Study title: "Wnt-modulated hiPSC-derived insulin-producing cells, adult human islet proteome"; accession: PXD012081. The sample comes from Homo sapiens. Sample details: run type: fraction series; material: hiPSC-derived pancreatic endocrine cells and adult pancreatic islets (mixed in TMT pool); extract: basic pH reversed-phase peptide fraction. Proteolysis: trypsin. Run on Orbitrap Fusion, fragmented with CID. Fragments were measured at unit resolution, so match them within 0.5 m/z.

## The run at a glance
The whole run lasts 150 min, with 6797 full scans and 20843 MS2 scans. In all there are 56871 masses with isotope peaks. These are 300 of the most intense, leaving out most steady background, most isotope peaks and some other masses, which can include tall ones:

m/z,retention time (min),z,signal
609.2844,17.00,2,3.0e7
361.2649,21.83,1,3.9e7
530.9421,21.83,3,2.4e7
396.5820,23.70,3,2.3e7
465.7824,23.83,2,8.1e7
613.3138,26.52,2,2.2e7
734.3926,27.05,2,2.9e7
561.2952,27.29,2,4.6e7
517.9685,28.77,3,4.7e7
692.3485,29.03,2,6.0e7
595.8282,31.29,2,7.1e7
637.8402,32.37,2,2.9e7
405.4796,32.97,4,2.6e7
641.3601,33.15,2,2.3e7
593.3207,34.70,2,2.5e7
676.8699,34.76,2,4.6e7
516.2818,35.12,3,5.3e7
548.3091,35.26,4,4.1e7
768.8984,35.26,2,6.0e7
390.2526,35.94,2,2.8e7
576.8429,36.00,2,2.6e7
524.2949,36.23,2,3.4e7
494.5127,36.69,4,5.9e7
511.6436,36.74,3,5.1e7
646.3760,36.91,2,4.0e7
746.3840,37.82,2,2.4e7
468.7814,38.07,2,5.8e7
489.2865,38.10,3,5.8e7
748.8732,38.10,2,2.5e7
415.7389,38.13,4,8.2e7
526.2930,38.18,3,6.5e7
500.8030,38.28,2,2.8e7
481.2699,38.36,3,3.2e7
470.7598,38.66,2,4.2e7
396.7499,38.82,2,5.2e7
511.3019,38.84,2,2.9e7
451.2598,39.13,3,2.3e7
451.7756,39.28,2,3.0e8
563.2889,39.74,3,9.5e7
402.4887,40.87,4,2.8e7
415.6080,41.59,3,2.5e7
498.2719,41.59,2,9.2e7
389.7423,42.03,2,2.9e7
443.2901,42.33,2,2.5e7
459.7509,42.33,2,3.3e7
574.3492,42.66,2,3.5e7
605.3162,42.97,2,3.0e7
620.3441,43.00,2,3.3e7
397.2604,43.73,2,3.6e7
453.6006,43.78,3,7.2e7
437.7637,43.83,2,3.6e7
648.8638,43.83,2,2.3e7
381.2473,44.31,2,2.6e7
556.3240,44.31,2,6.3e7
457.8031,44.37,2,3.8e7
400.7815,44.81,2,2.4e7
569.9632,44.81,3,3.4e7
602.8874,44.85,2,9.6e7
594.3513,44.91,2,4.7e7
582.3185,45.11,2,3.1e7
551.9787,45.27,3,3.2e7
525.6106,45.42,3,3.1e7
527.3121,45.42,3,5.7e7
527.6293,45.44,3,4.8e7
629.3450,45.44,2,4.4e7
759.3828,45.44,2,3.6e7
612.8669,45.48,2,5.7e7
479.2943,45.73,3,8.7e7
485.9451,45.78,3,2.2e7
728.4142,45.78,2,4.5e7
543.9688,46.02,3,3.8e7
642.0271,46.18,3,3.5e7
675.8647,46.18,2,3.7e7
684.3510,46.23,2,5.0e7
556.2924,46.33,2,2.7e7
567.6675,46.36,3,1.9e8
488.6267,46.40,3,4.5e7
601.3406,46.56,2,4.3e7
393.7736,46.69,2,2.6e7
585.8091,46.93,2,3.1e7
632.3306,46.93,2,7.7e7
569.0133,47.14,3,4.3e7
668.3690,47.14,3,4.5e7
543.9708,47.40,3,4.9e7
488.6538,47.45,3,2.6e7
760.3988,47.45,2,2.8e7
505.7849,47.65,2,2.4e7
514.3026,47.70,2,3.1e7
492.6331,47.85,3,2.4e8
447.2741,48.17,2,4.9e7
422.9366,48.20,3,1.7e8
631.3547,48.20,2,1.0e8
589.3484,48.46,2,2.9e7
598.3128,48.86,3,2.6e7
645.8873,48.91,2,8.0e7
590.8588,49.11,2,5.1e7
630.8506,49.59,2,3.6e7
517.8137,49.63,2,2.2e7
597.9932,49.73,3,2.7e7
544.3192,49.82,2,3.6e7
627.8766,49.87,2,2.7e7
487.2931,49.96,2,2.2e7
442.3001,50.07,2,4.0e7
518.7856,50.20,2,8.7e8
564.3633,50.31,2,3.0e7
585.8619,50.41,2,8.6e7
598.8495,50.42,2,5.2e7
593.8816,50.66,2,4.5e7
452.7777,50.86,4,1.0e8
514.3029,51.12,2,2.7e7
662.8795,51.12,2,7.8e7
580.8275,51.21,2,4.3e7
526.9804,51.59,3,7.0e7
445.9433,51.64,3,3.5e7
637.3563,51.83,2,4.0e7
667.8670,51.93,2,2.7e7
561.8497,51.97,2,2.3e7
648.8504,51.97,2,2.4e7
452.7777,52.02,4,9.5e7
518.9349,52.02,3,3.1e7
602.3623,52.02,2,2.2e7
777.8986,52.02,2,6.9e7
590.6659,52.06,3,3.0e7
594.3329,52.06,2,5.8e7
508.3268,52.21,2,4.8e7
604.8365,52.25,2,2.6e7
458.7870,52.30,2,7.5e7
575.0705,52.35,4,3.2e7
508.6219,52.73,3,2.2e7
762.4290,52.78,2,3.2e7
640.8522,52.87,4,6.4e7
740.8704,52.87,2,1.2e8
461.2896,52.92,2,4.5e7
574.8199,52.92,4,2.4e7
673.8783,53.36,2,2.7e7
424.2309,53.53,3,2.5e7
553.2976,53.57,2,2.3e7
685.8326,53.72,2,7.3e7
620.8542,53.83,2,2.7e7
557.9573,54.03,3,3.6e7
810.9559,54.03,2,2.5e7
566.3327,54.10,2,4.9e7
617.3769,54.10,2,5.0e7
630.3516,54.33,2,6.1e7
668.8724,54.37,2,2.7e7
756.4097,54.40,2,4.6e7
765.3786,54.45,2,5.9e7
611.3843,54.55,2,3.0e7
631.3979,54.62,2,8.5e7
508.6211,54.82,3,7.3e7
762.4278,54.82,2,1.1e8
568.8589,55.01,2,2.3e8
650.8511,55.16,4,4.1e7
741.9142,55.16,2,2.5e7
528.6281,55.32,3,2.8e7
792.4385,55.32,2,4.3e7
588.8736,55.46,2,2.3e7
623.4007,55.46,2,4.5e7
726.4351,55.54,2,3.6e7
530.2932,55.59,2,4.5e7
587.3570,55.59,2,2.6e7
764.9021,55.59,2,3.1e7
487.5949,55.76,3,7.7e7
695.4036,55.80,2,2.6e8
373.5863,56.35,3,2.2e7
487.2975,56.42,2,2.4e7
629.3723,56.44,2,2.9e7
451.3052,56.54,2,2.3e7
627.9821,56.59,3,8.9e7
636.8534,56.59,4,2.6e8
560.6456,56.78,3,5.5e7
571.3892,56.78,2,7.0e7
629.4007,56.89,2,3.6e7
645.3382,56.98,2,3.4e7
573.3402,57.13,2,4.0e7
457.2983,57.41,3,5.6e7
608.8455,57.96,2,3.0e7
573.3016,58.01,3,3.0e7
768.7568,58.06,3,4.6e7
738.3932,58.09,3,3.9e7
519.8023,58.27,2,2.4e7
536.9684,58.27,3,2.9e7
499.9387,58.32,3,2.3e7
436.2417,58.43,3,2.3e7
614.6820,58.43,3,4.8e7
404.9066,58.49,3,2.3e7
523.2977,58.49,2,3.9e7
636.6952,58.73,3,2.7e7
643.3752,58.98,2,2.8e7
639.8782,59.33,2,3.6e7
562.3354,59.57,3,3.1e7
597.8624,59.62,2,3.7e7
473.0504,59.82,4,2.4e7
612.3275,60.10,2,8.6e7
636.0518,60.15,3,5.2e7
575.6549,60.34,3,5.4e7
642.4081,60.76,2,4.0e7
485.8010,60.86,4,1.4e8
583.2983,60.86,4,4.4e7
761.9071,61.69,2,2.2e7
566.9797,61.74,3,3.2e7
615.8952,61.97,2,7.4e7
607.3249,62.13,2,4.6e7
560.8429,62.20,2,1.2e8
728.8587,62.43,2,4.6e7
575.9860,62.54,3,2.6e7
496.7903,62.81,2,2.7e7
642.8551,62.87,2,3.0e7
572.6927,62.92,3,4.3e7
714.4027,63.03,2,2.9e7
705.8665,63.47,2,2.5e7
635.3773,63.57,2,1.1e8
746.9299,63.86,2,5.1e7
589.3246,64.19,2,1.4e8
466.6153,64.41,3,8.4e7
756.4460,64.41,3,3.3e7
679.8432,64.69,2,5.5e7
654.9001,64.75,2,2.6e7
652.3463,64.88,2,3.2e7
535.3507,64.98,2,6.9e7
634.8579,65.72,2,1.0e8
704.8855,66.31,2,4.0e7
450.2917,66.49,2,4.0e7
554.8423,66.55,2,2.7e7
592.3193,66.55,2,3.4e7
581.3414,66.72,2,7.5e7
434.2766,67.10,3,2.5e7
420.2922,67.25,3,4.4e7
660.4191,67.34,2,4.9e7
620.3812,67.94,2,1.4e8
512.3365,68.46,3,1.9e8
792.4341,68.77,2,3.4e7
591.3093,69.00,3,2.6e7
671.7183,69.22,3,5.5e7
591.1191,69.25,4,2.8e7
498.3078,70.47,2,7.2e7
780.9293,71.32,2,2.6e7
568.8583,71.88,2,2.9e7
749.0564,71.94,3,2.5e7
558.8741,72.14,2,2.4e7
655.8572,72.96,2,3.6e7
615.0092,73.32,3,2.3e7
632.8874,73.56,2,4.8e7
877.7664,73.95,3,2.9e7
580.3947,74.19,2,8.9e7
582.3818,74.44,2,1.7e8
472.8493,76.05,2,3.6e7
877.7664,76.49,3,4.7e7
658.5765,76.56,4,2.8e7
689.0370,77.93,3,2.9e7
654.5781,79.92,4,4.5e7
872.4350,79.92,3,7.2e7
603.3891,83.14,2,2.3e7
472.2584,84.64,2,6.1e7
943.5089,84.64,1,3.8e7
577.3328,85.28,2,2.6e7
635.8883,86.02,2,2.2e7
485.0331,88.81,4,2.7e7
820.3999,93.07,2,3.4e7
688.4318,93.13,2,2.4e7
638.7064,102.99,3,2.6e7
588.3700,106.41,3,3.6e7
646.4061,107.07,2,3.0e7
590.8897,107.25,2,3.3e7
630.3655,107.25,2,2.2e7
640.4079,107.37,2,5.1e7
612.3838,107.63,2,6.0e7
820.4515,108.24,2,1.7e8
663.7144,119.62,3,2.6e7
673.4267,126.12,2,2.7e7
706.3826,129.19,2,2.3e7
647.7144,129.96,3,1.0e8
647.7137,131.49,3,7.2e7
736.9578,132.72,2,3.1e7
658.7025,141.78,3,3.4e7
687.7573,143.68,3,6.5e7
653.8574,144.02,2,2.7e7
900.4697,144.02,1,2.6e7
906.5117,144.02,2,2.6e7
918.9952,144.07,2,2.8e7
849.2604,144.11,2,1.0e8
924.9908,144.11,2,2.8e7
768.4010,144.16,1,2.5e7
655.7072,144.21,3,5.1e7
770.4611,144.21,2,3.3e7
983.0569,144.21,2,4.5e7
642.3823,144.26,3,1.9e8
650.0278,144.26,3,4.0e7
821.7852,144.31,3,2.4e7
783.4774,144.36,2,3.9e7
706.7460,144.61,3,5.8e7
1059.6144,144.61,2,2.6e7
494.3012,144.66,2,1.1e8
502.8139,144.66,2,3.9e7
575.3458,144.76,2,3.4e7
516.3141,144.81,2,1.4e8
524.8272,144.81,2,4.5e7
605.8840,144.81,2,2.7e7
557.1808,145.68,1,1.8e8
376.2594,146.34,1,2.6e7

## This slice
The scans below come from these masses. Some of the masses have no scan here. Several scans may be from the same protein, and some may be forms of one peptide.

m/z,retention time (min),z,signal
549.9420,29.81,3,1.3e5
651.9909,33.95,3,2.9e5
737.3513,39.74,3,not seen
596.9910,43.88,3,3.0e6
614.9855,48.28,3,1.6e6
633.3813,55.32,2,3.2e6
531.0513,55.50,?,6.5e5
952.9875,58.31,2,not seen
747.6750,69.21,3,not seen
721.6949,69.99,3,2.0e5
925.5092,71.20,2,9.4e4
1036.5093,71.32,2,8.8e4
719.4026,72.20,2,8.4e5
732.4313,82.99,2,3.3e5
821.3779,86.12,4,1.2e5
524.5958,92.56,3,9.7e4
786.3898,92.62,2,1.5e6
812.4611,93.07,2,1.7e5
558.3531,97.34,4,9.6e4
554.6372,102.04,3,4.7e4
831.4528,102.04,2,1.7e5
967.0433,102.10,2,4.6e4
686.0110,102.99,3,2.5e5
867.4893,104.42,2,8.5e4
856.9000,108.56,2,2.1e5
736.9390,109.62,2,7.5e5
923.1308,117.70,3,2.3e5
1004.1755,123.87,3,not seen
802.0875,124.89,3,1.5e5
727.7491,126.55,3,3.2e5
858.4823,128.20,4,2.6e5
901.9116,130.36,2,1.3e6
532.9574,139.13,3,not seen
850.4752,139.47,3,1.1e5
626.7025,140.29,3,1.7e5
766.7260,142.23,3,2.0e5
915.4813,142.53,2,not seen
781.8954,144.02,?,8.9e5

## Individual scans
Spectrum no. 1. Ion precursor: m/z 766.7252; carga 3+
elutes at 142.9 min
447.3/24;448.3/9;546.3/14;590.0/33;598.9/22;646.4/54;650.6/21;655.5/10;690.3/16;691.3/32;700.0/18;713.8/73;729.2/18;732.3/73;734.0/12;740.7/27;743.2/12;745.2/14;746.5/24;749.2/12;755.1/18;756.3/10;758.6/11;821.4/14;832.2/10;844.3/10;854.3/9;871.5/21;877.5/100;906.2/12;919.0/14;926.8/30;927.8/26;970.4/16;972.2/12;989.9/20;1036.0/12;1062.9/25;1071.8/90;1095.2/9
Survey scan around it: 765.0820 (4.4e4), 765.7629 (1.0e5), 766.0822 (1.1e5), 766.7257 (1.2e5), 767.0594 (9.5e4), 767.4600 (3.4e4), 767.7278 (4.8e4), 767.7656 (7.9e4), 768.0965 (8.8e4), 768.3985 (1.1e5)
Shortlist:
1. [TMT6plex]-LGN[Deamidated]DFM[Oxidation]GITLASSQAVSNAR | 70%
Source protein: Isoform 2 of Glyoxalase domain-containing protein 4 (GLOD4, Q9HC38-2) (or a close relative), if the peptide is right
Fragment assignments:
b16^2: 926.8
b19^2: 1062.9
y4: 447.3
b11^2: 690.3
y5: 546.3
b12^2: 734.0
y4 iso1: 448.3

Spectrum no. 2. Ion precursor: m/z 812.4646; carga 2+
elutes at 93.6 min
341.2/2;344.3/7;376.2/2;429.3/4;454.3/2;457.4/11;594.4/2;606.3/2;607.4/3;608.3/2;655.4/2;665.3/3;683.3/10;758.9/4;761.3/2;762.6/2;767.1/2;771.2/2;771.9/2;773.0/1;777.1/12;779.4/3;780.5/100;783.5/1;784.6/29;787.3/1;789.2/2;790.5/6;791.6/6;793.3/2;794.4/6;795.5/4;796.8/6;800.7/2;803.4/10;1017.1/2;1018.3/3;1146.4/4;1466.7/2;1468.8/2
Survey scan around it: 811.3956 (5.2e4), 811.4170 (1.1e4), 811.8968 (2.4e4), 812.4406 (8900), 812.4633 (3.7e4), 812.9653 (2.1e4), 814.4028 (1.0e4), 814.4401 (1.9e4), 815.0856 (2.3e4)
Shortlist:
1. [TMT6plex]-TM[Oxidation]PVEQVFAK[TMT6plex] | 90%
Source protein: Receptor-type tyrosine-protein phosphatase F (PTPRF, P10586)
Fragment assignments:
y2-H2O: 429.3
y1: 376.2
y3: 594.4

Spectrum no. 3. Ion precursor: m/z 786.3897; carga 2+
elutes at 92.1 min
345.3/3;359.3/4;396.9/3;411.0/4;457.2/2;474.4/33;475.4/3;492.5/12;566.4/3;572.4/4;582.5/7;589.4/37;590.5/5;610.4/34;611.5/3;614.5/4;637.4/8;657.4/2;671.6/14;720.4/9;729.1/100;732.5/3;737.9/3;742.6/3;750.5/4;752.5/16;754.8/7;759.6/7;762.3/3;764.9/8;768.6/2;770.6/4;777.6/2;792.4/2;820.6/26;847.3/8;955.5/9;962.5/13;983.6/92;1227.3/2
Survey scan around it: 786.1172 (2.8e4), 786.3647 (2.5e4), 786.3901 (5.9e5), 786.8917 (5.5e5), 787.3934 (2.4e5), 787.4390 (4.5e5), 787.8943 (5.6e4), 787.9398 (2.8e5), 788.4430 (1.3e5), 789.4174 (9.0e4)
Shortlist:
1. [TMT6plex]-DAGHPLYPFNDP | 99%
Source protein: Aldo-keto reductase family 1 member A1 (AKR1A1, P14550)
Fragment assignments:
b11^2: 729.1
b7: 983.6
y5: 589.4
b4: 610.4
y4-H2O: 474.4
b6: 820.6
y6: 752.5
b10^2: 671.6
y8: 962.5
y4 or b7^2: 492.5
a7: 955.5
a4: 582.5
y5 iso1: 590.5
y5-NH3: 572.4
b4 iso1: 611.5
y4-H2O iso1: 475.4
precursor-H2O^2: 777.6

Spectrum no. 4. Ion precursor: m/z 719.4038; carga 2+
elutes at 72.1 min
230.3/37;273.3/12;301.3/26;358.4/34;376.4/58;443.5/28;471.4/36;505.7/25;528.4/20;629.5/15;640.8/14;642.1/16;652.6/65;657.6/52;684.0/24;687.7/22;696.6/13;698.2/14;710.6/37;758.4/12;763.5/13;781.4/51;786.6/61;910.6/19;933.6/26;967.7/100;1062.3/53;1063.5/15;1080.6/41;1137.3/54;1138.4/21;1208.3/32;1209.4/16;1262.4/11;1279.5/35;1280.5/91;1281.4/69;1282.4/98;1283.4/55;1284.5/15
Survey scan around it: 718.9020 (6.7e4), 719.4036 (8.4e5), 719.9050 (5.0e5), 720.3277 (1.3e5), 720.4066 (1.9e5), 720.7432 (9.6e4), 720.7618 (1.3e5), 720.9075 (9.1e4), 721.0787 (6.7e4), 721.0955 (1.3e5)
Shortlist:
1. [TMT6plex]-AGLGEEFEK[TMT6plex] | 99%
Source protein: Receptor-type tyrosine-protein phosphatase F (PTPRF, P10586)
Fragment assignments:
y6: 967.7
y3: 652.6
b6: 786.6
y1: 376.4
b5: 657.6
y4: 781.4
y7: 1080.6
precursor-H2O^2: 710.6
b3: 471.4
b2: 358.4
a3: 443.5
b7: 933.6
b1: 301.3
y2: 505.7
b4: 528.4
y5: 910.6
a5: 629.5
y4-H2O: 763.5
a1: 273.3

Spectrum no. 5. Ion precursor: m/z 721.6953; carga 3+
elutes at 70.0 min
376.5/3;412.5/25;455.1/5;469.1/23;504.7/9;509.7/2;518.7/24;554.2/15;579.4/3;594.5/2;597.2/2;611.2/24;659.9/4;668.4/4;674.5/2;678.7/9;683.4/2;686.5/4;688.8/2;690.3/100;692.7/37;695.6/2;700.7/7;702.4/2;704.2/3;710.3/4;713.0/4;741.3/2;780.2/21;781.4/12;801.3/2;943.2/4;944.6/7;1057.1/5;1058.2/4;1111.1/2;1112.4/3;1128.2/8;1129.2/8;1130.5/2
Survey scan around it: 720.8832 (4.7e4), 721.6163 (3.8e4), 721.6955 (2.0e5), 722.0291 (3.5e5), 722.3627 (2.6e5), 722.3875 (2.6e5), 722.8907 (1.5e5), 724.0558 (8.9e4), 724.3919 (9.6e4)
Shortlist:
1. [TMT6plex]-NLHGGDLVANYPYDETR | 99%
Source protein: Carboxypeptidase E (CPE, P16870)
Fragment assignments:
b5-H2O: 690.3
b11^2: 692.7
b6^2: 412.5
b10^2: 611.2
b8^2: 518.7
b7^2: 469.1
y6: 780.2
b9^2: 554.2
y6 iso1: 781.4
y9: 1128.2
y8: 1057.1
y7: 943.2
y8 iso1: 1058.2

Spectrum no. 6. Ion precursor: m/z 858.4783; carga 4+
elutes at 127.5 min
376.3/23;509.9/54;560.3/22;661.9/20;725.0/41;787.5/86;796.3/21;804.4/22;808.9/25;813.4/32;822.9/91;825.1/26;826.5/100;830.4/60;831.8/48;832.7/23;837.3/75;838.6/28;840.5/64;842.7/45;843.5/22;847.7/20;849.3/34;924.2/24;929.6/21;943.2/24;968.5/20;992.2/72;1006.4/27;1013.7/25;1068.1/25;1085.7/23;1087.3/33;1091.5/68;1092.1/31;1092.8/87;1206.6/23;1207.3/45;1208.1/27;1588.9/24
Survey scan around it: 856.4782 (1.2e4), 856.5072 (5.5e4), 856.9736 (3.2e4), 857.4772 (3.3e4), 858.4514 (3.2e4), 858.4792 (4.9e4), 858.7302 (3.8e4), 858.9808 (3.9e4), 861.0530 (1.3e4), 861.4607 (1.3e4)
Shortlist:
1. [TMT6plex]-NALTALFTSSGRPPSQPNTQDK[TMT6plex]TPSK[TMT6plex] | 90%
Source protein: Cip1-interacting zinc finger protein (CIZ1, Q9ULV3)
Fragment assignments:
y10^2: 787.5
y14^2: 992.2
y5^2: 509.9
b21^2: 1207.3
b12^2: 725.0
b6: 813.4
y24^3: 1006.4
b22^3: 924.2
y1: 376.3
b19^2: 1085.7
y3: 560.3
b16^2: 929.6
y14^3: 661.9

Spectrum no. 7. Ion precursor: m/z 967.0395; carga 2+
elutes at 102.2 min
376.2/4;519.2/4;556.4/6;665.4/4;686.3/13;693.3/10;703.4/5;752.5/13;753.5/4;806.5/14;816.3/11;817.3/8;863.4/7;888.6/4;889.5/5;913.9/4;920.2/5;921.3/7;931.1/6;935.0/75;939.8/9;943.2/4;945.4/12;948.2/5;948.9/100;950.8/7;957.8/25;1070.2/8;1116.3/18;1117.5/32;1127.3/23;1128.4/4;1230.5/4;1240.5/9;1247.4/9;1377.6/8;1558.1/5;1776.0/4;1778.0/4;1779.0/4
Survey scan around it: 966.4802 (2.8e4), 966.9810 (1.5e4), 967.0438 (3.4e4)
Shortlist:
1. [TMT6plex]-QVM[Oxidation]VIPVGPTC[Carbamidomethyl]EK[TMT6plex] picked at isotope +1 | 80%
Source protein: Threonine--tRNA ligase 2, cytoplasmic (TARS3, A2RTX5), if the peptide is right
Fragment assignments:
y8: 1116.3
b4-NH3: 686.3
b5: 816.3
y5: 863.4
y6: 920.2
b4: 703.4
y1: 376.2

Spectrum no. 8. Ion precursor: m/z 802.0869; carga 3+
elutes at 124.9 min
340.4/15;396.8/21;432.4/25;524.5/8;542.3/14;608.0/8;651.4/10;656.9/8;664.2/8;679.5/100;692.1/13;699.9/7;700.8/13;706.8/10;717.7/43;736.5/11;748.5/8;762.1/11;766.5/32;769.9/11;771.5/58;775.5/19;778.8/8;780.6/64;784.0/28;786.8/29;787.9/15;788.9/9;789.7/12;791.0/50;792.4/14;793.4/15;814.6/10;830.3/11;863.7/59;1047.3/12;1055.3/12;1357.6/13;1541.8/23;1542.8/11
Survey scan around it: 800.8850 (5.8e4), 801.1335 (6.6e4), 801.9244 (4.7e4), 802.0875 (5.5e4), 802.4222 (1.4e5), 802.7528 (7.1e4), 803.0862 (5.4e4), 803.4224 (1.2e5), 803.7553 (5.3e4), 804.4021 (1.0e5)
Shortlist:
1. [TMT6plex]-APSGHLAPSPPAFDGELDLQR | 90%
Source protein: Zinc finger protein 219 (ZNF219, Q9P2Y4)
Fragment assignments:
y12^2: 679.5
y16^2: 863.7
y14^2: 771.5
b7^2: 432.4
y14: 1541.8
b6^2: 396.8
b5^2: 340.4
b4: 542.3
b6: 792.4
y12: 1357.6
y7: 830.3
y14 iso1: 1542.8
a5: 651.4
b12^2: 656.9
b9^2: 524.5
b14-H2O^2: 778.8

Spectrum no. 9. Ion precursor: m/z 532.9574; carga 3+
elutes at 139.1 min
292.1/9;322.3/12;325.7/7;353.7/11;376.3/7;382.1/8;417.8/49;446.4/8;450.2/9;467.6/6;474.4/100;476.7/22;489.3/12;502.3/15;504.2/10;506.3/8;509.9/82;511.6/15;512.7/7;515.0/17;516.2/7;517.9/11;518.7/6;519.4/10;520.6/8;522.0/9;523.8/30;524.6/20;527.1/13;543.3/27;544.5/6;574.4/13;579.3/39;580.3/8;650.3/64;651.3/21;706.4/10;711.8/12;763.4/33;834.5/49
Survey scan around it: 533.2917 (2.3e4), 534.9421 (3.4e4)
Shortlist:
1. [TMT6plex]-ELAYQIAEQFR | 99%
Source protein: Probable ATP-dependent RNA helicase DDX49 (DDX49, Q9Y6V7)
Fragment assignments:
b6^2: 474.4
b7^2: 509.9
y5: 650.3
b5: 834.5
b5^2: 417.8
y4: 579.3
y6: 763.4
b3: 543.3
y5 iso1: 651.3
b8^2: 574.4
precursor-H2O^3: 527.1
b10^2: 711.8
y2: 322.3
b4: 706.4
y3: 450.2
y7^2: 446.4
y6^2: 382.1
y4 iso1: 580.3
y5^2: 325.7

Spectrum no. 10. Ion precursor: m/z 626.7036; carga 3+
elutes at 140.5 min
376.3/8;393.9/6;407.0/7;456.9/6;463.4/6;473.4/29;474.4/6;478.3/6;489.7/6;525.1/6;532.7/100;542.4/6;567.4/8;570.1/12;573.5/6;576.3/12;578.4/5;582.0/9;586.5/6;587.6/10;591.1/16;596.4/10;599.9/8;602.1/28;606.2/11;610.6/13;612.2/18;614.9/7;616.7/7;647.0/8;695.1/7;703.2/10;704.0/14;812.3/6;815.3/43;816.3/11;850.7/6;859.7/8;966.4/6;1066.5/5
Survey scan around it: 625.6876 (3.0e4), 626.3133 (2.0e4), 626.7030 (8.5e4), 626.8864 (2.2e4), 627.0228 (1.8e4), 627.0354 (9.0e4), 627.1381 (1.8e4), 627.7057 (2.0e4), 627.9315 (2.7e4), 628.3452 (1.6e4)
Shortlist:
1. [TMT6plex]-LALC[Carbamidomethyl]QPPGPELPK[TMT6plex] | 99%
Source protein: Chromodomain-helicase-DNA-binding protein 8 (CHD8, Q9HCK8)
Fragment assignments:
y8^2: 532.7
b5: 815.3
y2: 473.4
b5 iso1: 816.3
y9^2: 596.4
y9-H2O^2: 587.6
b10^2: 647.0
y1: 376.3
y5^2: 407.0
y3: 586.5
b6^2: 456.9
b9-H2O^2: 573.5
y2 iso1: 474.4
b8: 1066.5

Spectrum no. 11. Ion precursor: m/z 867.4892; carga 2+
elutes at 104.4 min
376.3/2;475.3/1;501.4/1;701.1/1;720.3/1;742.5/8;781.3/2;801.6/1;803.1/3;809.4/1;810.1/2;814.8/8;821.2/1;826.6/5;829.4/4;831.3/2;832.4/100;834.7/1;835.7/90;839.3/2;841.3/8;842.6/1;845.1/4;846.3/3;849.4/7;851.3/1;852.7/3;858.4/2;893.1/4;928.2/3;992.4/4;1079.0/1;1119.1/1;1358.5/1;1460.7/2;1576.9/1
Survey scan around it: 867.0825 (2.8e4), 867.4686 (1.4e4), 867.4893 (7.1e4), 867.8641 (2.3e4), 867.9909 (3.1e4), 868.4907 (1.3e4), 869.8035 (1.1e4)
Shortlist:
1. [TMT6plex]-M[Oxidation]LQC[Carbamidomethyl]DVPGIVK[TMT6plex] | 90%
Source protein: E3 ubiquitin-protein ligase DZIP3 (DZIP3, Q86Y13)
Fragment assignments:
y6: 841.3
y5: 742.5
b6: 992.4
b5: 893.1
precursor-H2O^2: 858.4
y1: 376.3
y2: 475.3

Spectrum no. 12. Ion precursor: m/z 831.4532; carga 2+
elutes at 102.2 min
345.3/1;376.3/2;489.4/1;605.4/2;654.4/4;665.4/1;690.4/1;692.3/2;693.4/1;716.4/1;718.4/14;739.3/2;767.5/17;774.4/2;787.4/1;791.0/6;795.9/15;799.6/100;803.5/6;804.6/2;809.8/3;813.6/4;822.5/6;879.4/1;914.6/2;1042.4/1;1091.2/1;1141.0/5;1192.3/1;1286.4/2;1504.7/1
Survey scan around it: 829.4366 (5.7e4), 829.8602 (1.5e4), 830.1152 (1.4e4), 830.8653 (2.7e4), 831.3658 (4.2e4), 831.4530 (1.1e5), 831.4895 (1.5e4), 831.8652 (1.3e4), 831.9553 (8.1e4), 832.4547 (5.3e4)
Shortlist:
1. [TMT6plex]-DQM[Oxidation]YYNLLK[TMT6plex] | 90%
Source protein: Leucine-rich PPR motif-containing protein, mitochondrial (LRPPRC, P42704)
Fragment assignments:
precursor-H2O^2: 822.5
y1: 376.3
y2: 489.4

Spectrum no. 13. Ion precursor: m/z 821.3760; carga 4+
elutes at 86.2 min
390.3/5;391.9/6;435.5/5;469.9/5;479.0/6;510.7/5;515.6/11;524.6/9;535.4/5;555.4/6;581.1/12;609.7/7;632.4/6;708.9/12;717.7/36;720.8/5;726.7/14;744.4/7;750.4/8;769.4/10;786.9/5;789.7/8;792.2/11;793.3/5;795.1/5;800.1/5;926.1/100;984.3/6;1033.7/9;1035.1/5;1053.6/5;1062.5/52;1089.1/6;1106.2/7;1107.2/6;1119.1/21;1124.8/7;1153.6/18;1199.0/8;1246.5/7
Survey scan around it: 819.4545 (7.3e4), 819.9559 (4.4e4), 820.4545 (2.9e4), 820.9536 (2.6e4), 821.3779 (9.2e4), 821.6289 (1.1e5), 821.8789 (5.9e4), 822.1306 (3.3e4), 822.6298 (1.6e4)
Shortlist:
1. [TMT6plex]-STHTGSSC[Carbamidomethyl]IGTDPNRNFDAGWC[Carbamidomethyl]EIGASR | 99%
Source protein: Carboxypeptidase B (CPB1, P15086)
Fragment assignments:
y19^2: 1062.5
b12^2: 717.7
b18^3: 726.7
b9^2: 581.1
y7: 792.2
b20^3: 769.4
y18^2: 1033.7
b8^2: 524.6
b19^3: 750.4
b19^2: 1124.8
b18^2: 1089.1
y6: 632.4
b3: 555.4
y7 iso1: 793.3

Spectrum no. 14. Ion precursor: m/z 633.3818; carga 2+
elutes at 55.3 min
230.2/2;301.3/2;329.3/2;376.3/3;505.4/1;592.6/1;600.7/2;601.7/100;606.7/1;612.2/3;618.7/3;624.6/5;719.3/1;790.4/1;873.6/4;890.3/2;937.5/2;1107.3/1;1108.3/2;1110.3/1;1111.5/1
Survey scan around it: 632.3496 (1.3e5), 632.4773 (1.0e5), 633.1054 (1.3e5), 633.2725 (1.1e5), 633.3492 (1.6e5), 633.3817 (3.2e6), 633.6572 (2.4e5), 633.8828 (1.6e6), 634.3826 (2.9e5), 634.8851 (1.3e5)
Shortlist:
1. [TMT6plex]-VM[Oxidation]ATIEK[TMT6plex] | 99%
Source protein: B-cell CLL/lymphoma 7 protein family member C (BCL7C, Q8WUZ0)
Fragment assignments:
precursor-H2O^2: 624.6
b6-NH3: 873.6
y1: 376.3
y3: 618.7
a1: 301.3
b1: 329.3
y2: 505.4

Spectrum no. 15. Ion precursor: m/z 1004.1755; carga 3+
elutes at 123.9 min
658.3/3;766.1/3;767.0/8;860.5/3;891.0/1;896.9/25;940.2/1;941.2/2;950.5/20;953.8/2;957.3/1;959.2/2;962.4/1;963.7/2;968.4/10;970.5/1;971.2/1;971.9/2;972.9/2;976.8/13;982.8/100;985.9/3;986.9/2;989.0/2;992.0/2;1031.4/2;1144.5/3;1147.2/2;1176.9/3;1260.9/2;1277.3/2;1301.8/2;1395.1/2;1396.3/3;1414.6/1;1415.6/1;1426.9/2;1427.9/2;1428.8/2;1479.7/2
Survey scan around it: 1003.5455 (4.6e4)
Shortlist:
1. [TMT6plex]-NLSNPEM[Oxidation]TSGSDK[TMT6plex]INYTYMLTR picked at isotope +1 | 45%
2. [TMT6plex]-NLSNPEMTSGSDK[TMT6plex]INYTYM[Oxidation]LTR picked at isotope +1 | 10%
3. [TMT6plex]-NLSNP[Oxidation]EMTSGSDK[TMT6plex]INYTYMLTR picked at isotope +1 | 5%
The site of the modification is ambiguous.
Source protein: NF-kappa-B-repressing factor (NKRF, O15226), if the peptide is right
Fragment assignments (best match):
y18^2: 1176.9
b4: 658.3

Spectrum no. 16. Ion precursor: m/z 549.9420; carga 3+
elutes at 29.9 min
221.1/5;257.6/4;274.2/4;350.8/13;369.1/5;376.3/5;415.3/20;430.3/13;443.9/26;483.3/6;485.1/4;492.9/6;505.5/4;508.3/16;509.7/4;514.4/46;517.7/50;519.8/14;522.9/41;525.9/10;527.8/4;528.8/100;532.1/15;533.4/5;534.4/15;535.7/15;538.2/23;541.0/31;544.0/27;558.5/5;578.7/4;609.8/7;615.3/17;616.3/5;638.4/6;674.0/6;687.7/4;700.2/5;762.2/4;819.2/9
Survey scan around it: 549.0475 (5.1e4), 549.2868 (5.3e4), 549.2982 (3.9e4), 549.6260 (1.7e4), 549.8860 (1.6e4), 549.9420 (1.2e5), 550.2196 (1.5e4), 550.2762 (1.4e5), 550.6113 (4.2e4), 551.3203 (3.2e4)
Shortlist:
1. [TMT6plex]-FHGEEGM[Oxidation]GQGVVR | 99%
Source protein: E3 ubiquitin-protein ligase HACE1 (HACE1, Q8IYU2)
Fragment assignments:
b7^2: 517.7
b2: 514.4
precursor-H2O^3: 544.0
b6^2: 443.9
b5^2: 415.3
y6: 615.3
b7-H2O^2: 508.3
b4^2: 350.8
y4: 430.3
y8: 819.2
b9^2: 609.8
b10^2: 638.4
b4: 700.2
y6 iso1: 616.3
b11^2: 687.7
y2: 274.2
b2^2: 257.6
y7: 762.2

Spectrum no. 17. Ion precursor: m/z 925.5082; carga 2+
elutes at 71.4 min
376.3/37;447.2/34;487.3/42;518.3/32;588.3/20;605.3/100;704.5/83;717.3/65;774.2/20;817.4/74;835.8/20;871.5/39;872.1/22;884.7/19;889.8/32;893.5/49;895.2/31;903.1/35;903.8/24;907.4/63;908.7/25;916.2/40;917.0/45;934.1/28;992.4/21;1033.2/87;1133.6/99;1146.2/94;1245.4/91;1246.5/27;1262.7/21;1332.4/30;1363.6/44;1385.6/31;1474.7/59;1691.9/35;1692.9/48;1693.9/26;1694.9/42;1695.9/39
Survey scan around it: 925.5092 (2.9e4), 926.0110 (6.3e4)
Shortlist:
1. [TMT6plex]-GAETEGC[Carbamidomethyl]VIVSAAK[TMT6plex] | 99%
Source protein: Bridge-like lipid transfer protein family member 2 (BLTP2, Q14667)
Fragment assignments:
y4: 605.3
y9: 1133.6
b10: 1245.4
b8: 1033.2
y5: 704.5
y6: 817.4
b5: 717.3
b13: 1474.7
y11: 1363.6
b3: 487.3
y1: 376.3
y2: 447.2
y3: 518.3
b12-H2O: 1385.6
b11: 1332.4
b7: 934.1
b10 iso1: 1246.5
y10: 1262.7
b6: 774.2
b4: 588.3

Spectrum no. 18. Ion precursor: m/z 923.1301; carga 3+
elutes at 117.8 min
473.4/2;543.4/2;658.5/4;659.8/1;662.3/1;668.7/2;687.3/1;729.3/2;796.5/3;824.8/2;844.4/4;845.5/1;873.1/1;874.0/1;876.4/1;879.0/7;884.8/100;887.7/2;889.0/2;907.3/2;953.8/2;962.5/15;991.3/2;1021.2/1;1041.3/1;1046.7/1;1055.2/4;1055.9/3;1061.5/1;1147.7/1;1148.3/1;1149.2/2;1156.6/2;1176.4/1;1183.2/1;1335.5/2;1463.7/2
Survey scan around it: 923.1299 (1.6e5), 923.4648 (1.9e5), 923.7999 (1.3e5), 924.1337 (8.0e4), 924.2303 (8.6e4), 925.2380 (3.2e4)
Shortlist:
1. [TMT6plex]-NQSQGYNQWQQGQFWGQK[TMT6plex]P | 90%
Source protein: Heterogeneous nuclear ribonucleoprotein U (HNRNPU, Q00839)
Fragment assignments:
b18^3: 884.8
b14^2: 962.5
y4: 658.5
b15^2: 1055.2
y5: 844.4
b11^2: 796.5
b8: 1149.2
b9^2: 668.7
b13^2: 889.0
y6: 991.3
y2: 473.4
y5 iso1: 845.5

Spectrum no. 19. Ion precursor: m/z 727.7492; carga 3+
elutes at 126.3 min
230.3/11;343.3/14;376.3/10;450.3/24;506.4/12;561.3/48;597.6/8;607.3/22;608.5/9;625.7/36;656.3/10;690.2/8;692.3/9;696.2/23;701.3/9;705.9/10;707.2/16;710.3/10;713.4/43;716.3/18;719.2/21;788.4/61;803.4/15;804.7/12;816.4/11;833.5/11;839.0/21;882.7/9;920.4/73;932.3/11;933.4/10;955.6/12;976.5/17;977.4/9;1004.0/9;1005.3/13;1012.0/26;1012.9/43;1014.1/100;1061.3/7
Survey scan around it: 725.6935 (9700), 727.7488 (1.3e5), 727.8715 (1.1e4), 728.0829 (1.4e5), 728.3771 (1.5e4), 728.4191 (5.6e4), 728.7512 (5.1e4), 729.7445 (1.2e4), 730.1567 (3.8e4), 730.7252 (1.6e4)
Shortlist:
1. [TMT6plex]-IYTPVEESSIGK[TMT6plex]FPR | 99%
Source protein: Anaphase-promoting complex subunit 10 (ANAPC10, Q9UM13)
Fragment assignments:
y14^2: 920.4
y12^2: 788.4
y9^2: 625.7
b3: 607.3
b5: 803.4
b1: 343.3
b13^2: 955.6
b2: 506.4
y5: 833.5
y5-NH3: 816.4
b14^2: 1004.0
y10^2: 690.2
b7: 1061.3

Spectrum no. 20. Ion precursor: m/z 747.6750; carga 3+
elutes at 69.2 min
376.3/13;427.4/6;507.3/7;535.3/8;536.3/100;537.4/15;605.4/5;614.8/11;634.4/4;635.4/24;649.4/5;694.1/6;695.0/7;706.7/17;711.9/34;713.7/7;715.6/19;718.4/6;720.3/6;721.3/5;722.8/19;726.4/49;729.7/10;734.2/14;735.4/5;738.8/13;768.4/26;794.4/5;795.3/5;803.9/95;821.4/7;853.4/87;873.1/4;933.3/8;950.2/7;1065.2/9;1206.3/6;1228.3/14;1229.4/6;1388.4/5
Shortlist:
1. [TMT6plex]-NNFESEDYC[Carbamidomethyl]M[Oxidation]AVC[Carbamidomethyl]K[TMT6plex] | 99%
Source protein: Amyloid beta precursor like protein 2 (APLP2, Q06481)
Fragment assignments:
y2: 536.3
b11^2: 803.9
y5: 853.4
b10^2: 768.4
y3: 635.4
y2 iso1: 537.4
b8: 1228.3
b4: 734.2
y1: 376.3
b8^2: 614.8
b13^2 or b6-NH3: 933.3
b5: 821.4
y6^2: 507.3
b9^2: 695.0
b8 iso1: 1229.4
y5^2: 427.4
b9: 1388.4
b4 iso1: 735.4
b3: 605.4

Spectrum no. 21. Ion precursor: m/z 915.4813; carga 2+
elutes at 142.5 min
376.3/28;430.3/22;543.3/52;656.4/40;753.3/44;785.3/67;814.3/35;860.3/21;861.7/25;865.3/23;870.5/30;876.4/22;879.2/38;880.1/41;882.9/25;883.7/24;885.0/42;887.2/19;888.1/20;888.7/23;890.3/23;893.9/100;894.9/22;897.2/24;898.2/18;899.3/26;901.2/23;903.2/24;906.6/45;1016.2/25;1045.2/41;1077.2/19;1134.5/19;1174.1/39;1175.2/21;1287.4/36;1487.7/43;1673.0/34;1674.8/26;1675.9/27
Shortlist:
1. [TMT6plex]-LSLLEEYGC[Carbamidomethyl]C[Carbamidomethyl]K[TMT6plex] | 99%
Source protein: Serine/threonine-protein kinase PLK1 (PLK1, P53350)
Fragment assignments:
b5: 785.3
b3: 543.3
precursor-H2O^2: 906.6
y4: 753.3
y10: 1487.7
y6: 1045.2
b4: 656.4
y7: 1174.1
y8: 1287.4
y1: 376.3
y5-NH3: 899.3
b2: 430.3
y7 iso1: 1175.2
b8: 1134.5

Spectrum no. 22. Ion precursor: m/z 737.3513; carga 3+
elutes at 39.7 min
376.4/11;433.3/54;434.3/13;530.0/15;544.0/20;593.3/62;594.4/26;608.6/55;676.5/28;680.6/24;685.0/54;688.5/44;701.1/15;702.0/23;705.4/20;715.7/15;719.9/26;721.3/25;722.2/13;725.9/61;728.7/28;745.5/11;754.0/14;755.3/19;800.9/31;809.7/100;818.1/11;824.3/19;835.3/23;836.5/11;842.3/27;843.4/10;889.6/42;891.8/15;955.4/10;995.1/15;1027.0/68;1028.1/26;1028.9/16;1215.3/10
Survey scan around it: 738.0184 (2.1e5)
Shortlist:
1. [TMT6plex]-THTGESPFEC[Carbamidomethyl]NQC[Carbamidomethyl]GK[TMT6plex] | 99%
Source protein: Zinc finger protein 37 homolog (ZFP37, Q9Y6Q3)
Fragment assignments:
b12^2: 809.7
y3: 593.3
b9^2: 608.6
y9^2: 685.0
y2: 433.3
b10^2: 688.5
b13^2: 889.6
y10^2: 728.7
b6: 842.3
y3 iso1: 594.4
y4: 721.3
y5: 835.3
b8^2: 544.0
b6-H2O: 824.3
b5: 755.3
y4 iso1: 722.2
y2 iso1: 434.3
b11^2: 745.5
y5 iso1: 836.5
b6 iso1: 843.4

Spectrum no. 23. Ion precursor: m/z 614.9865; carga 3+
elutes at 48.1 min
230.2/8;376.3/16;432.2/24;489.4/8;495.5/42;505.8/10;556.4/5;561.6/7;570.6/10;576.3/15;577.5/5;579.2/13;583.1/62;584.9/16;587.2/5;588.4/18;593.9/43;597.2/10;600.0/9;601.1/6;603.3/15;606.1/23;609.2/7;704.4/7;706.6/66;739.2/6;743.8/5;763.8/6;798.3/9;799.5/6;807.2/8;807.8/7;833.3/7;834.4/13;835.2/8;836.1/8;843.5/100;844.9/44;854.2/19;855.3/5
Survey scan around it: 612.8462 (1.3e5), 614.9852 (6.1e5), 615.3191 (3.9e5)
Shortlist:
1. [TMT6plex]-SDFC[Carbamidomethyl]DREQSLK[TMT6plex] | 99%
Source protein: Semaphorin-4D (SEMA4D, Q92854)
Fragment assignments:
y9^2: 706.6
y6^2: 495.5
b2: 432.2
b5: 854.2
y1: 376.3
y3: 576.3
b3: 579.2
b6^2: 505.8
b7^2: 570.6
y2: 489.4
y4: 704.4
precursor-H2O^3: 609.2
y10^2: 763.8
b4: 739.2
b5 iso1: 855.3

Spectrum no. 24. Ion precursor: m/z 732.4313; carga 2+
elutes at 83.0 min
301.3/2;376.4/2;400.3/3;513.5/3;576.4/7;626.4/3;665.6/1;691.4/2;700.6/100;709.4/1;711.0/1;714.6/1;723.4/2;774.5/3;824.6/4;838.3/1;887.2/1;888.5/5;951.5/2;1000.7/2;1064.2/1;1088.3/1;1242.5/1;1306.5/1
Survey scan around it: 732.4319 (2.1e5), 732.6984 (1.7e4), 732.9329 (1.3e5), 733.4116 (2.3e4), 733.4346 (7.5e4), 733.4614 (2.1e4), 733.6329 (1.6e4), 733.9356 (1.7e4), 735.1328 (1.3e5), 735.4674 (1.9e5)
Shortlist:
1. [TMT6plex]-AVLLM[Oxidation]DAEK[TMT6plex] | 99%
Source protein: E3 ubiquitin-protein ligase NEDD4-like (NEDD4L, Q96PU5)
Fragment assignments:
y3: 576.4
b6: 888.5
b3: 513.5
b4: 626.4
b2: 400.3
y4: 691.4
y1: 376.4
precursor-H2O^2: 723.4

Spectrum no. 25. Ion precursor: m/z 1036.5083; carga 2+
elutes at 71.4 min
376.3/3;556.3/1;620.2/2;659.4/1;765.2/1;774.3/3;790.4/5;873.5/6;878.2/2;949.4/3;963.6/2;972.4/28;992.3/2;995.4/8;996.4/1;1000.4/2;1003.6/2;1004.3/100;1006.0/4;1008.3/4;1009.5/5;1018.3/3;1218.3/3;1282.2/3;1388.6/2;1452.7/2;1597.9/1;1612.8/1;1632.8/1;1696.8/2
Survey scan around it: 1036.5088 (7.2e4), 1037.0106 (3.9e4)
Shortlist:
1. [TMT6plex]-DM[Oxidation]QPSM[Oxidation]ESDMALVK[TMT6plex] | 85%
Source protein: Microtubule-associated protein 4 (MAP4, P27816)
Fragment assignments:
y5: 790.4
b9: 1282.2
y1: 376.3
y11: 1452.7
y7: 992.3
b13: 1696.8
y4: 659.4

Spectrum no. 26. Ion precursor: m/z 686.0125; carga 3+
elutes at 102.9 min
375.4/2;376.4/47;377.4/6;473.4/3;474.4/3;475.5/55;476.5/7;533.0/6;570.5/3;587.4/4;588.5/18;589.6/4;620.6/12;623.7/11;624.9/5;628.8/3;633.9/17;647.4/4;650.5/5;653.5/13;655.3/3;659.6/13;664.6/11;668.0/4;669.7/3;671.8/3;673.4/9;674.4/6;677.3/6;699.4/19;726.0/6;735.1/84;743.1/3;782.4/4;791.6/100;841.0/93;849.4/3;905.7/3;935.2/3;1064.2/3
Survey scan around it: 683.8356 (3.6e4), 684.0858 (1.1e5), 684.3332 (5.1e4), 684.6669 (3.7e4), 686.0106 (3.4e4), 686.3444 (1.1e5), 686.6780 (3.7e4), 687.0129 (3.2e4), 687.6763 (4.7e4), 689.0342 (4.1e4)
Shortlist:
1. [TMT6plex]-DMQPSM[Oxidation]ESDMALVK[TMT6plex] | 50%
2. [TMT6plex]-DM[Oxidation]QPSMESDMALVK[TMT6plex] | 45%
The site of the modification is ambiguous.
Source protein: Microtubule-associated protein 4 (MAP4, P27816)
Fragment assignments (best match):
b12^2: 791.6
b13^2: 841.0
b11^2: 735.1
y2: 475.5
y1: 376.4
b10^2: 699.4
y3: 588.5
b9^2: 633.9
y4: 659.6
a4: 673.4
y1 iso1: 377.4
b7^2: 533.0
b11-H2O^2: 726.0
b9-H2O^2: 624.9
b3-NH3: 587.4
y3 iso1: 589.6
y6: 905.7

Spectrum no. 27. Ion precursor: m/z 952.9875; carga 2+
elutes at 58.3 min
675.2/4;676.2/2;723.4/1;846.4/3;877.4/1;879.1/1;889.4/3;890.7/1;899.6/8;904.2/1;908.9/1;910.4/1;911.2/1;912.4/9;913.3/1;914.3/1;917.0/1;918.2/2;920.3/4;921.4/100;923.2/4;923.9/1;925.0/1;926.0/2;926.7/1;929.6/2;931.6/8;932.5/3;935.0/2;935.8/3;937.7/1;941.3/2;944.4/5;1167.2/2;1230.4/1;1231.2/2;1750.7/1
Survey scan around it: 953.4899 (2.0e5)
Shortlist:
1. [TMT6plex]-TQTDYENSLTM[Oxidation]K[TMT6plex] | 60%
Source protein: Anoctamin-6 (ANO6, Q4KMQ2), if the peptide is right
Fragment assignments:
y6-NH3: 921.4
b4: 675.2
y6-H2O: 920.3
b4 iso1: 676.2

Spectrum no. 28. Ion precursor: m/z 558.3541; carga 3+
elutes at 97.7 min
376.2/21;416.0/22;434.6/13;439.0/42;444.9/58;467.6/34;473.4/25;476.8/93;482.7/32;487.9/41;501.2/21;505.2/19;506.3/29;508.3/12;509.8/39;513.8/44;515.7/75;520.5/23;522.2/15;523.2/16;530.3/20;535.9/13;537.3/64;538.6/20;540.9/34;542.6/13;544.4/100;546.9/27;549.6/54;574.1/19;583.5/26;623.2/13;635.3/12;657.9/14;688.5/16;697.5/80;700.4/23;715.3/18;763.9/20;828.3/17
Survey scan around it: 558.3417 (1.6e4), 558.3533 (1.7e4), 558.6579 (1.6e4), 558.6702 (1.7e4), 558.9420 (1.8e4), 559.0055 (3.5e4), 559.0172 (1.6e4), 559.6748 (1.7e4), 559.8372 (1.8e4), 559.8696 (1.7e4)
Shortlist: unassigned

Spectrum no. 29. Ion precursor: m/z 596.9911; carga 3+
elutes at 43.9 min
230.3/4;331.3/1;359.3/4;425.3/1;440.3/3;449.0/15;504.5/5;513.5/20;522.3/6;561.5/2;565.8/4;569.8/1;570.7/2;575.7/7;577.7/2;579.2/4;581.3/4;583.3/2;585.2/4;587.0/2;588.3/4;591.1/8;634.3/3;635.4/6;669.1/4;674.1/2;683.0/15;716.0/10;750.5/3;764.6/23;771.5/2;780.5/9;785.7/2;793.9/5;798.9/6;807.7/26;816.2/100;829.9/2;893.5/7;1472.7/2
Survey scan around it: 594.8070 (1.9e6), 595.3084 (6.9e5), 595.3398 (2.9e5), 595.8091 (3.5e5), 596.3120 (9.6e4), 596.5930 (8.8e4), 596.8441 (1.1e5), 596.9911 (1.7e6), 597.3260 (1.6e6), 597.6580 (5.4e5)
Shortlist:
1. [TMT6plex]-EYIEENK[TMT6plex]YSR | 99%
Source protein: Heterogeneous nuclear ribonucleoprotein U (HNRNPU, Q00839)
Fragment assignments:
b9^2: 807.7
b8^2: 764.6
y6^2: 513.5
y5^2: 449.0
b7^2: 683.0
y9^2: 716.0
precursor-H2O^3: 591.1
b5: 893.5
b9-H2O^2: 798.9
b3: 635.4
b2: 522.3
b1: 359.3
y8^2: 634.3
b7-H2O^2: 674.1
a1: 331.3
y3: 425.3

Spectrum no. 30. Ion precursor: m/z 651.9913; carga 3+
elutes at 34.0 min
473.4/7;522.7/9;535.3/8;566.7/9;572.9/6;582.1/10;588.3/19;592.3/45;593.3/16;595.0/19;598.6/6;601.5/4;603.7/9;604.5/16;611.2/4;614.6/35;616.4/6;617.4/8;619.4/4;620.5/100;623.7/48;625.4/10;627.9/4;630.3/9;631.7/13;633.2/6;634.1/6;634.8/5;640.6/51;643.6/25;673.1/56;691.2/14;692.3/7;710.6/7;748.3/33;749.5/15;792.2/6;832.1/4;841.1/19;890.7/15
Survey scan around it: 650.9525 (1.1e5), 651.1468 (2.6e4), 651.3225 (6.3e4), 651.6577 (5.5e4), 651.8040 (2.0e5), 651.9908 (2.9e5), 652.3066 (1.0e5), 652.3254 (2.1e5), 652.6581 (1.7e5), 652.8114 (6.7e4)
Shortlist:
1. [TMT6plex]-M[Oxidation]TAAQPSETTVGNM[Oxidation]VR | 90%
Source protein: Translation initiation factor eIF2B subunit beta (EIF2B2, P49770)
Fragment assignments:
b4: 620.5
b11-H2O^2: 673.1
y5: 592.3
b5: 748.3
b14^2: 841.1
y5 iso1: 593.3
b5 iso1: 749.5
b15^2: 890.7
y6: 691.2
b9^2: 582.1
y11^2: 603.7
y4: 535.3
y6 iso1: 692.3
b9-H2O^2: 572.9

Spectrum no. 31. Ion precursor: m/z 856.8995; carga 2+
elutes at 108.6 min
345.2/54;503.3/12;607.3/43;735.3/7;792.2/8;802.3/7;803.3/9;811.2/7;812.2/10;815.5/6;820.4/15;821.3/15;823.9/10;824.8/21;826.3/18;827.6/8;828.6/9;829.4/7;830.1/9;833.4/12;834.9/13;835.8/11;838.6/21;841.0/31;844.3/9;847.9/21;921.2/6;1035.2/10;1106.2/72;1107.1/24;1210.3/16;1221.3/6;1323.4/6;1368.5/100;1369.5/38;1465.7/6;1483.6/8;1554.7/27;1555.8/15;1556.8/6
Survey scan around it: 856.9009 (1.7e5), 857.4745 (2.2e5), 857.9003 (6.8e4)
Shortlist:
1. [TMT6plex]-N[Deamidated]FDAGWC[Carbamidomethyl]EIGASR | 99%
Source protein: Carboxypeptidase B (CPB1, P15086)
Fragment assignments:
y12: 1368.5
y10: 1106.2
b1: 345.2
b3: 607.3
y12 iso1: 1369.5
y10 iso1: 1107.1
precursor-H2O^2: 847.9
b8: 1210.3
y5: 503.3
y9: 1035.2
y7: 792.2
b5: 735.3
b6: 921.2
b9: 1323.4
y11: 1221.3

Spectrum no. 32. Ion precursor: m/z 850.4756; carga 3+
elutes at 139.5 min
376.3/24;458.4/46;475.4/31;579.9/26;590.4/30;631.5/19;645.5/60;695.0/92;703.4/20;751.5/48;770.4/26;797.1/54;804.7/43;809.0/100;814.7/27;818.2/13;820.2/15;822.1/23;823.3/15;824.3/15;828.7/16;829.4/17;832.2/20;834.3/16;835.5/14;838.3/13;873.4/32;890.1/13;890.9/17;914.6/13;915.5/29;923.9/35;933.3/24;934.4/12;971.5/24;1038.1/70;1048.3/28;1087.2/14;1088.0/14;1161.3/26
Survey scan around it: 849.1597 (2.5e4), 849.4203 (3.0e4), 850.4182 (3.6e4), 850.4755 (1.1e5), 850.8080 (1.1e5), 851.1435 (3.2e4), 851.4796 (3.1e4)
Shortlist:
1. [TMT6plex]-NK[TMT6plex]VDENMVIDETLDVK[TMT6plex] | 99%
Source protein: Amyloid beta precursor like protein 2 (APLP2, Q06481)
Fragment assignments:
b10^2: 809.0
b8^2: 695.0
b14^2: 1038.1
b7^2: 645.5
b9^2: 751.5
b4^2: 458.4
y5: 804.7
b12^2: 923.9
b11^2: 873.4
y2: 475.4
y3: 590.4
y7: 1048.3
b6^2: 579.9
y1: 376.3
b13-H2O^2: 971.5
y4: 703.4
y12^2: 818.2

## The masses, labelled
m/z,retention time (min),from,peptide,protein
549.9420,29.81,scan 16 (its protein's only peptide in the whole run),[TMT6plex]-FHGEEGM[Oxidation]GQGVVR,HACE1 (rests on one peptide)
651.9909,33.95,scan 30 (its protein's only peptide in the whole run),[TMT6plex]-M[Oxidation]TAAQPSETTVGNM[Oxidation]VR,EIF2B2 (rests on one peptide)
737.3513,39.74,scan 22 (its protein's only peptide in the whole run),[TMT6plex]-THTGESPFEC[Carbamidomethyl]NQC[Carbamidomethyl]GK[TMT6plex],ZFP37 (rests on one peptide)
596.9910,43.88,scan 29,[TMT6plex]-EYIEENK[TMT6plex]YSR,HNRNPU
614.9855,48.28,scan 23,[TMT6plex]-SDFC[Carbamidomethyl]DREQSLK[TMT6plex],SEMA4D
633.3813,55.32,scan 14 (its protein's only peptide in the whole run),[TMT6plex]-VM[Oxidation]ATIEK[TMT6plex],BCL7C (rests on one peptide)
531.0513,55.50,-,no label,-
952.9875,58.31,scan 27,[TMT6plex]-TQTDYENSLTM[Oxidation]K[TMT6plex] (uncertain),"ANO6, if the peptide is right"
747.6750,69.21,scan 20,[TMT6plex]-NNFESEDYC[Carbamidomethyl]M[Oxidation]AVC[Carbamidomethyl]K[TMT6plex],APLP2
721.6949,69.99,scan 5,[TMT6plex]-NLHGGDLVANYPYDETR,CPE
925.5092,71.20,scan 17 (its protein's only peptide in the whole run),[TMT6plex]-GAETEGC[Carbamidomethyl]VIVSAAK[TMT6plex],BLTP2 (rests on one peptide)
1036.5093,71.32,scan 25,[TMT6plex]-DM[Oxidation]QPSM[Oxidation]ESDMALVK[TMT6plex],MAP4
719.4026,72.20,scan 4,[TMT6plex]-AGLGEEFEK[TMT6plex],PTPRF
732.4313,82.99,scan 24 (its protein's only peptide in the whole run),[TMT6plex]-AVLLM[Oxidation]DAEK[TMT6plex],NEDD4L (rests on one peptide)
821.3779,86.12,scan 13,[TMT6plex]-STHTGSSC[Carbamidomethyl]IGTDPNRNFDAGWC[Carbamidomethyl]EIGASR,CPB1
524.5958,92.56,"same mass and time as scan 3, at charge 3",[TMT6plex]-DAGHPLYPFNDP,AKR1A1
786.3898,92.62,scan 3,[TMT6plex]-DAGHPLYPFNDP,AKR1A1
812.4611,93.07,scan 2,[TMT6plex]-TM[Oxidation]PVEQVFAK[TMT6plex],PTPRF
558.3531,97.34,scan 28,no label,-
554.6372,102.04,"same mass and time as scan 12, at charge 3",[TMT6plex]-DQM[Oxidation]YYNLLK[TMT6plex],LRPPRC
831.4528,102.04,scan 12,[TMT6plex]-DQM[Oxidation]YYNLLK[TMT6plex],LRPPRC
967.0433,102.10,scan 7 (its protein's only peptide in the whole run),[TMT6plex]-QVM[Oxidation]VIPVGPTC[Carbamidomethyl]EK[TMT6plex] picked at isotope +1 (uncertain),"TARS3, if the peptide is right (rests on one peptide)"
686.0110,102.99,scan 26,[TMT6plex]-DMQPSM[Oxidation]ESDMALVK[TMT6plex] (site uncertain),MAP4
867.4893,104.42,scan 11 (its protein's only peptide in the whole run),[TMT6plex]-M[Oxidation]LQC[Carbamidomethyl]DVPGIVK[TMT6plex],DZIP3 (rests on one peptide)
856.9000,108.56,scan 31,[TMT6plex]-N[Deamidated]FDAGWC[Carbamidomethyl]EIGASR,CPB1
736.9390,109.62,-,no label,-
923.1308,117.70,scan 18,[TMT6plex]-NQSQGYNQWQQGQFWGQK[TMT6plex]P,HNRNPU
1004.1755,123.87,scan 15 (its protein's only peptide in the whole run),[TMT6plex]-NLSNPEM[Oxidation]TSGSDK[TMT6plex]INYTYMLTR picked at isotope +1 (only a guess),"NKRF, if the peptide is right (rests on one peptide)"
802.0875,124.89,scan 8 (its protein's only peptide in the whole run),[TMT6plex]-APSGHLAPSPPAFDGELDLQR,ZNF219 (rests on one peptide)
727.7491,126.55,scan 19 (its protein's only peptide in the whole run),[TMT6plex]-IYTPVEESSIGK[TMT6plex]FPR,ANAPC10 (rests on one peptide)
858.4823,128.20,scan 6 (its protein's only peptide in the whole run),[TMT6plex]-NALTALFTSSGRPPSQPNTQDK[TMT6plex]TPSK[TMT6plex],CIZ1 (rests on one peptide)
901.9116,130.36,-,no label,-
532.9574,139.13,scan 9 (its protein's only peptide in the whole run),[TMT6plex]-ELAYQIAEQFR,DDX49 (rests on one peptide)
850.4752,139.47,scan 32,[TMT6plex]-NK[TMT6plex]VDENMVIDETLDVK[TMT6plex],APLP2
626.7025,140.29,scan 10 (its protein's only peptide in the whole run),[TMT6plex]-LALC[Carbamidomethyl]QPPGPELPK[TMT6plex],CHD8 (rests on one peptide)
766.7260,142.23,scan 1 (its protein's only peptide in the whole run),[TMT6plex]-LGN[Deamidated]DFM[Oxidation]GITLASSQAVSNAR (uncertain),"GLOD4 (or a close relative), if the peptide is right (rests on one peptide)"
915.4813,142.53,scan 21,[TMT6plex]-LSLLEEYGC[Carbamidomethyl]C[Carbamidomethyl]K[TMT6plex],PLK1
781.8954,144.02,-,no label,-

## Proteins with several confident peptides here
- Scans 2 and 4: 2 peptides of Receptor-type tyrosine-protein phosphatase F (PTPRF, P10586). These scans cover residues 898-906 and 1007-1016 of its 1907 residues.
- Scans 13 and 31: 2 peptides of Carboxypeptidase B (CPB1, P15086). These scans cover residues 238-265 of its 417 residues.
- Scans 18 and 29: 2 peptides of Heterogeneous nuclear ribonucleoprotein U (HNRNPU, Q00839). These scans cover residues 259-268 and 797-815 of its 825 residues.
- Scans 20 and 32: 2 peptides of Amyloid beta precursor like protein 2 (APLP2, Q06481). These scans cover residues 348-361 and 647-662 of its 763 residues.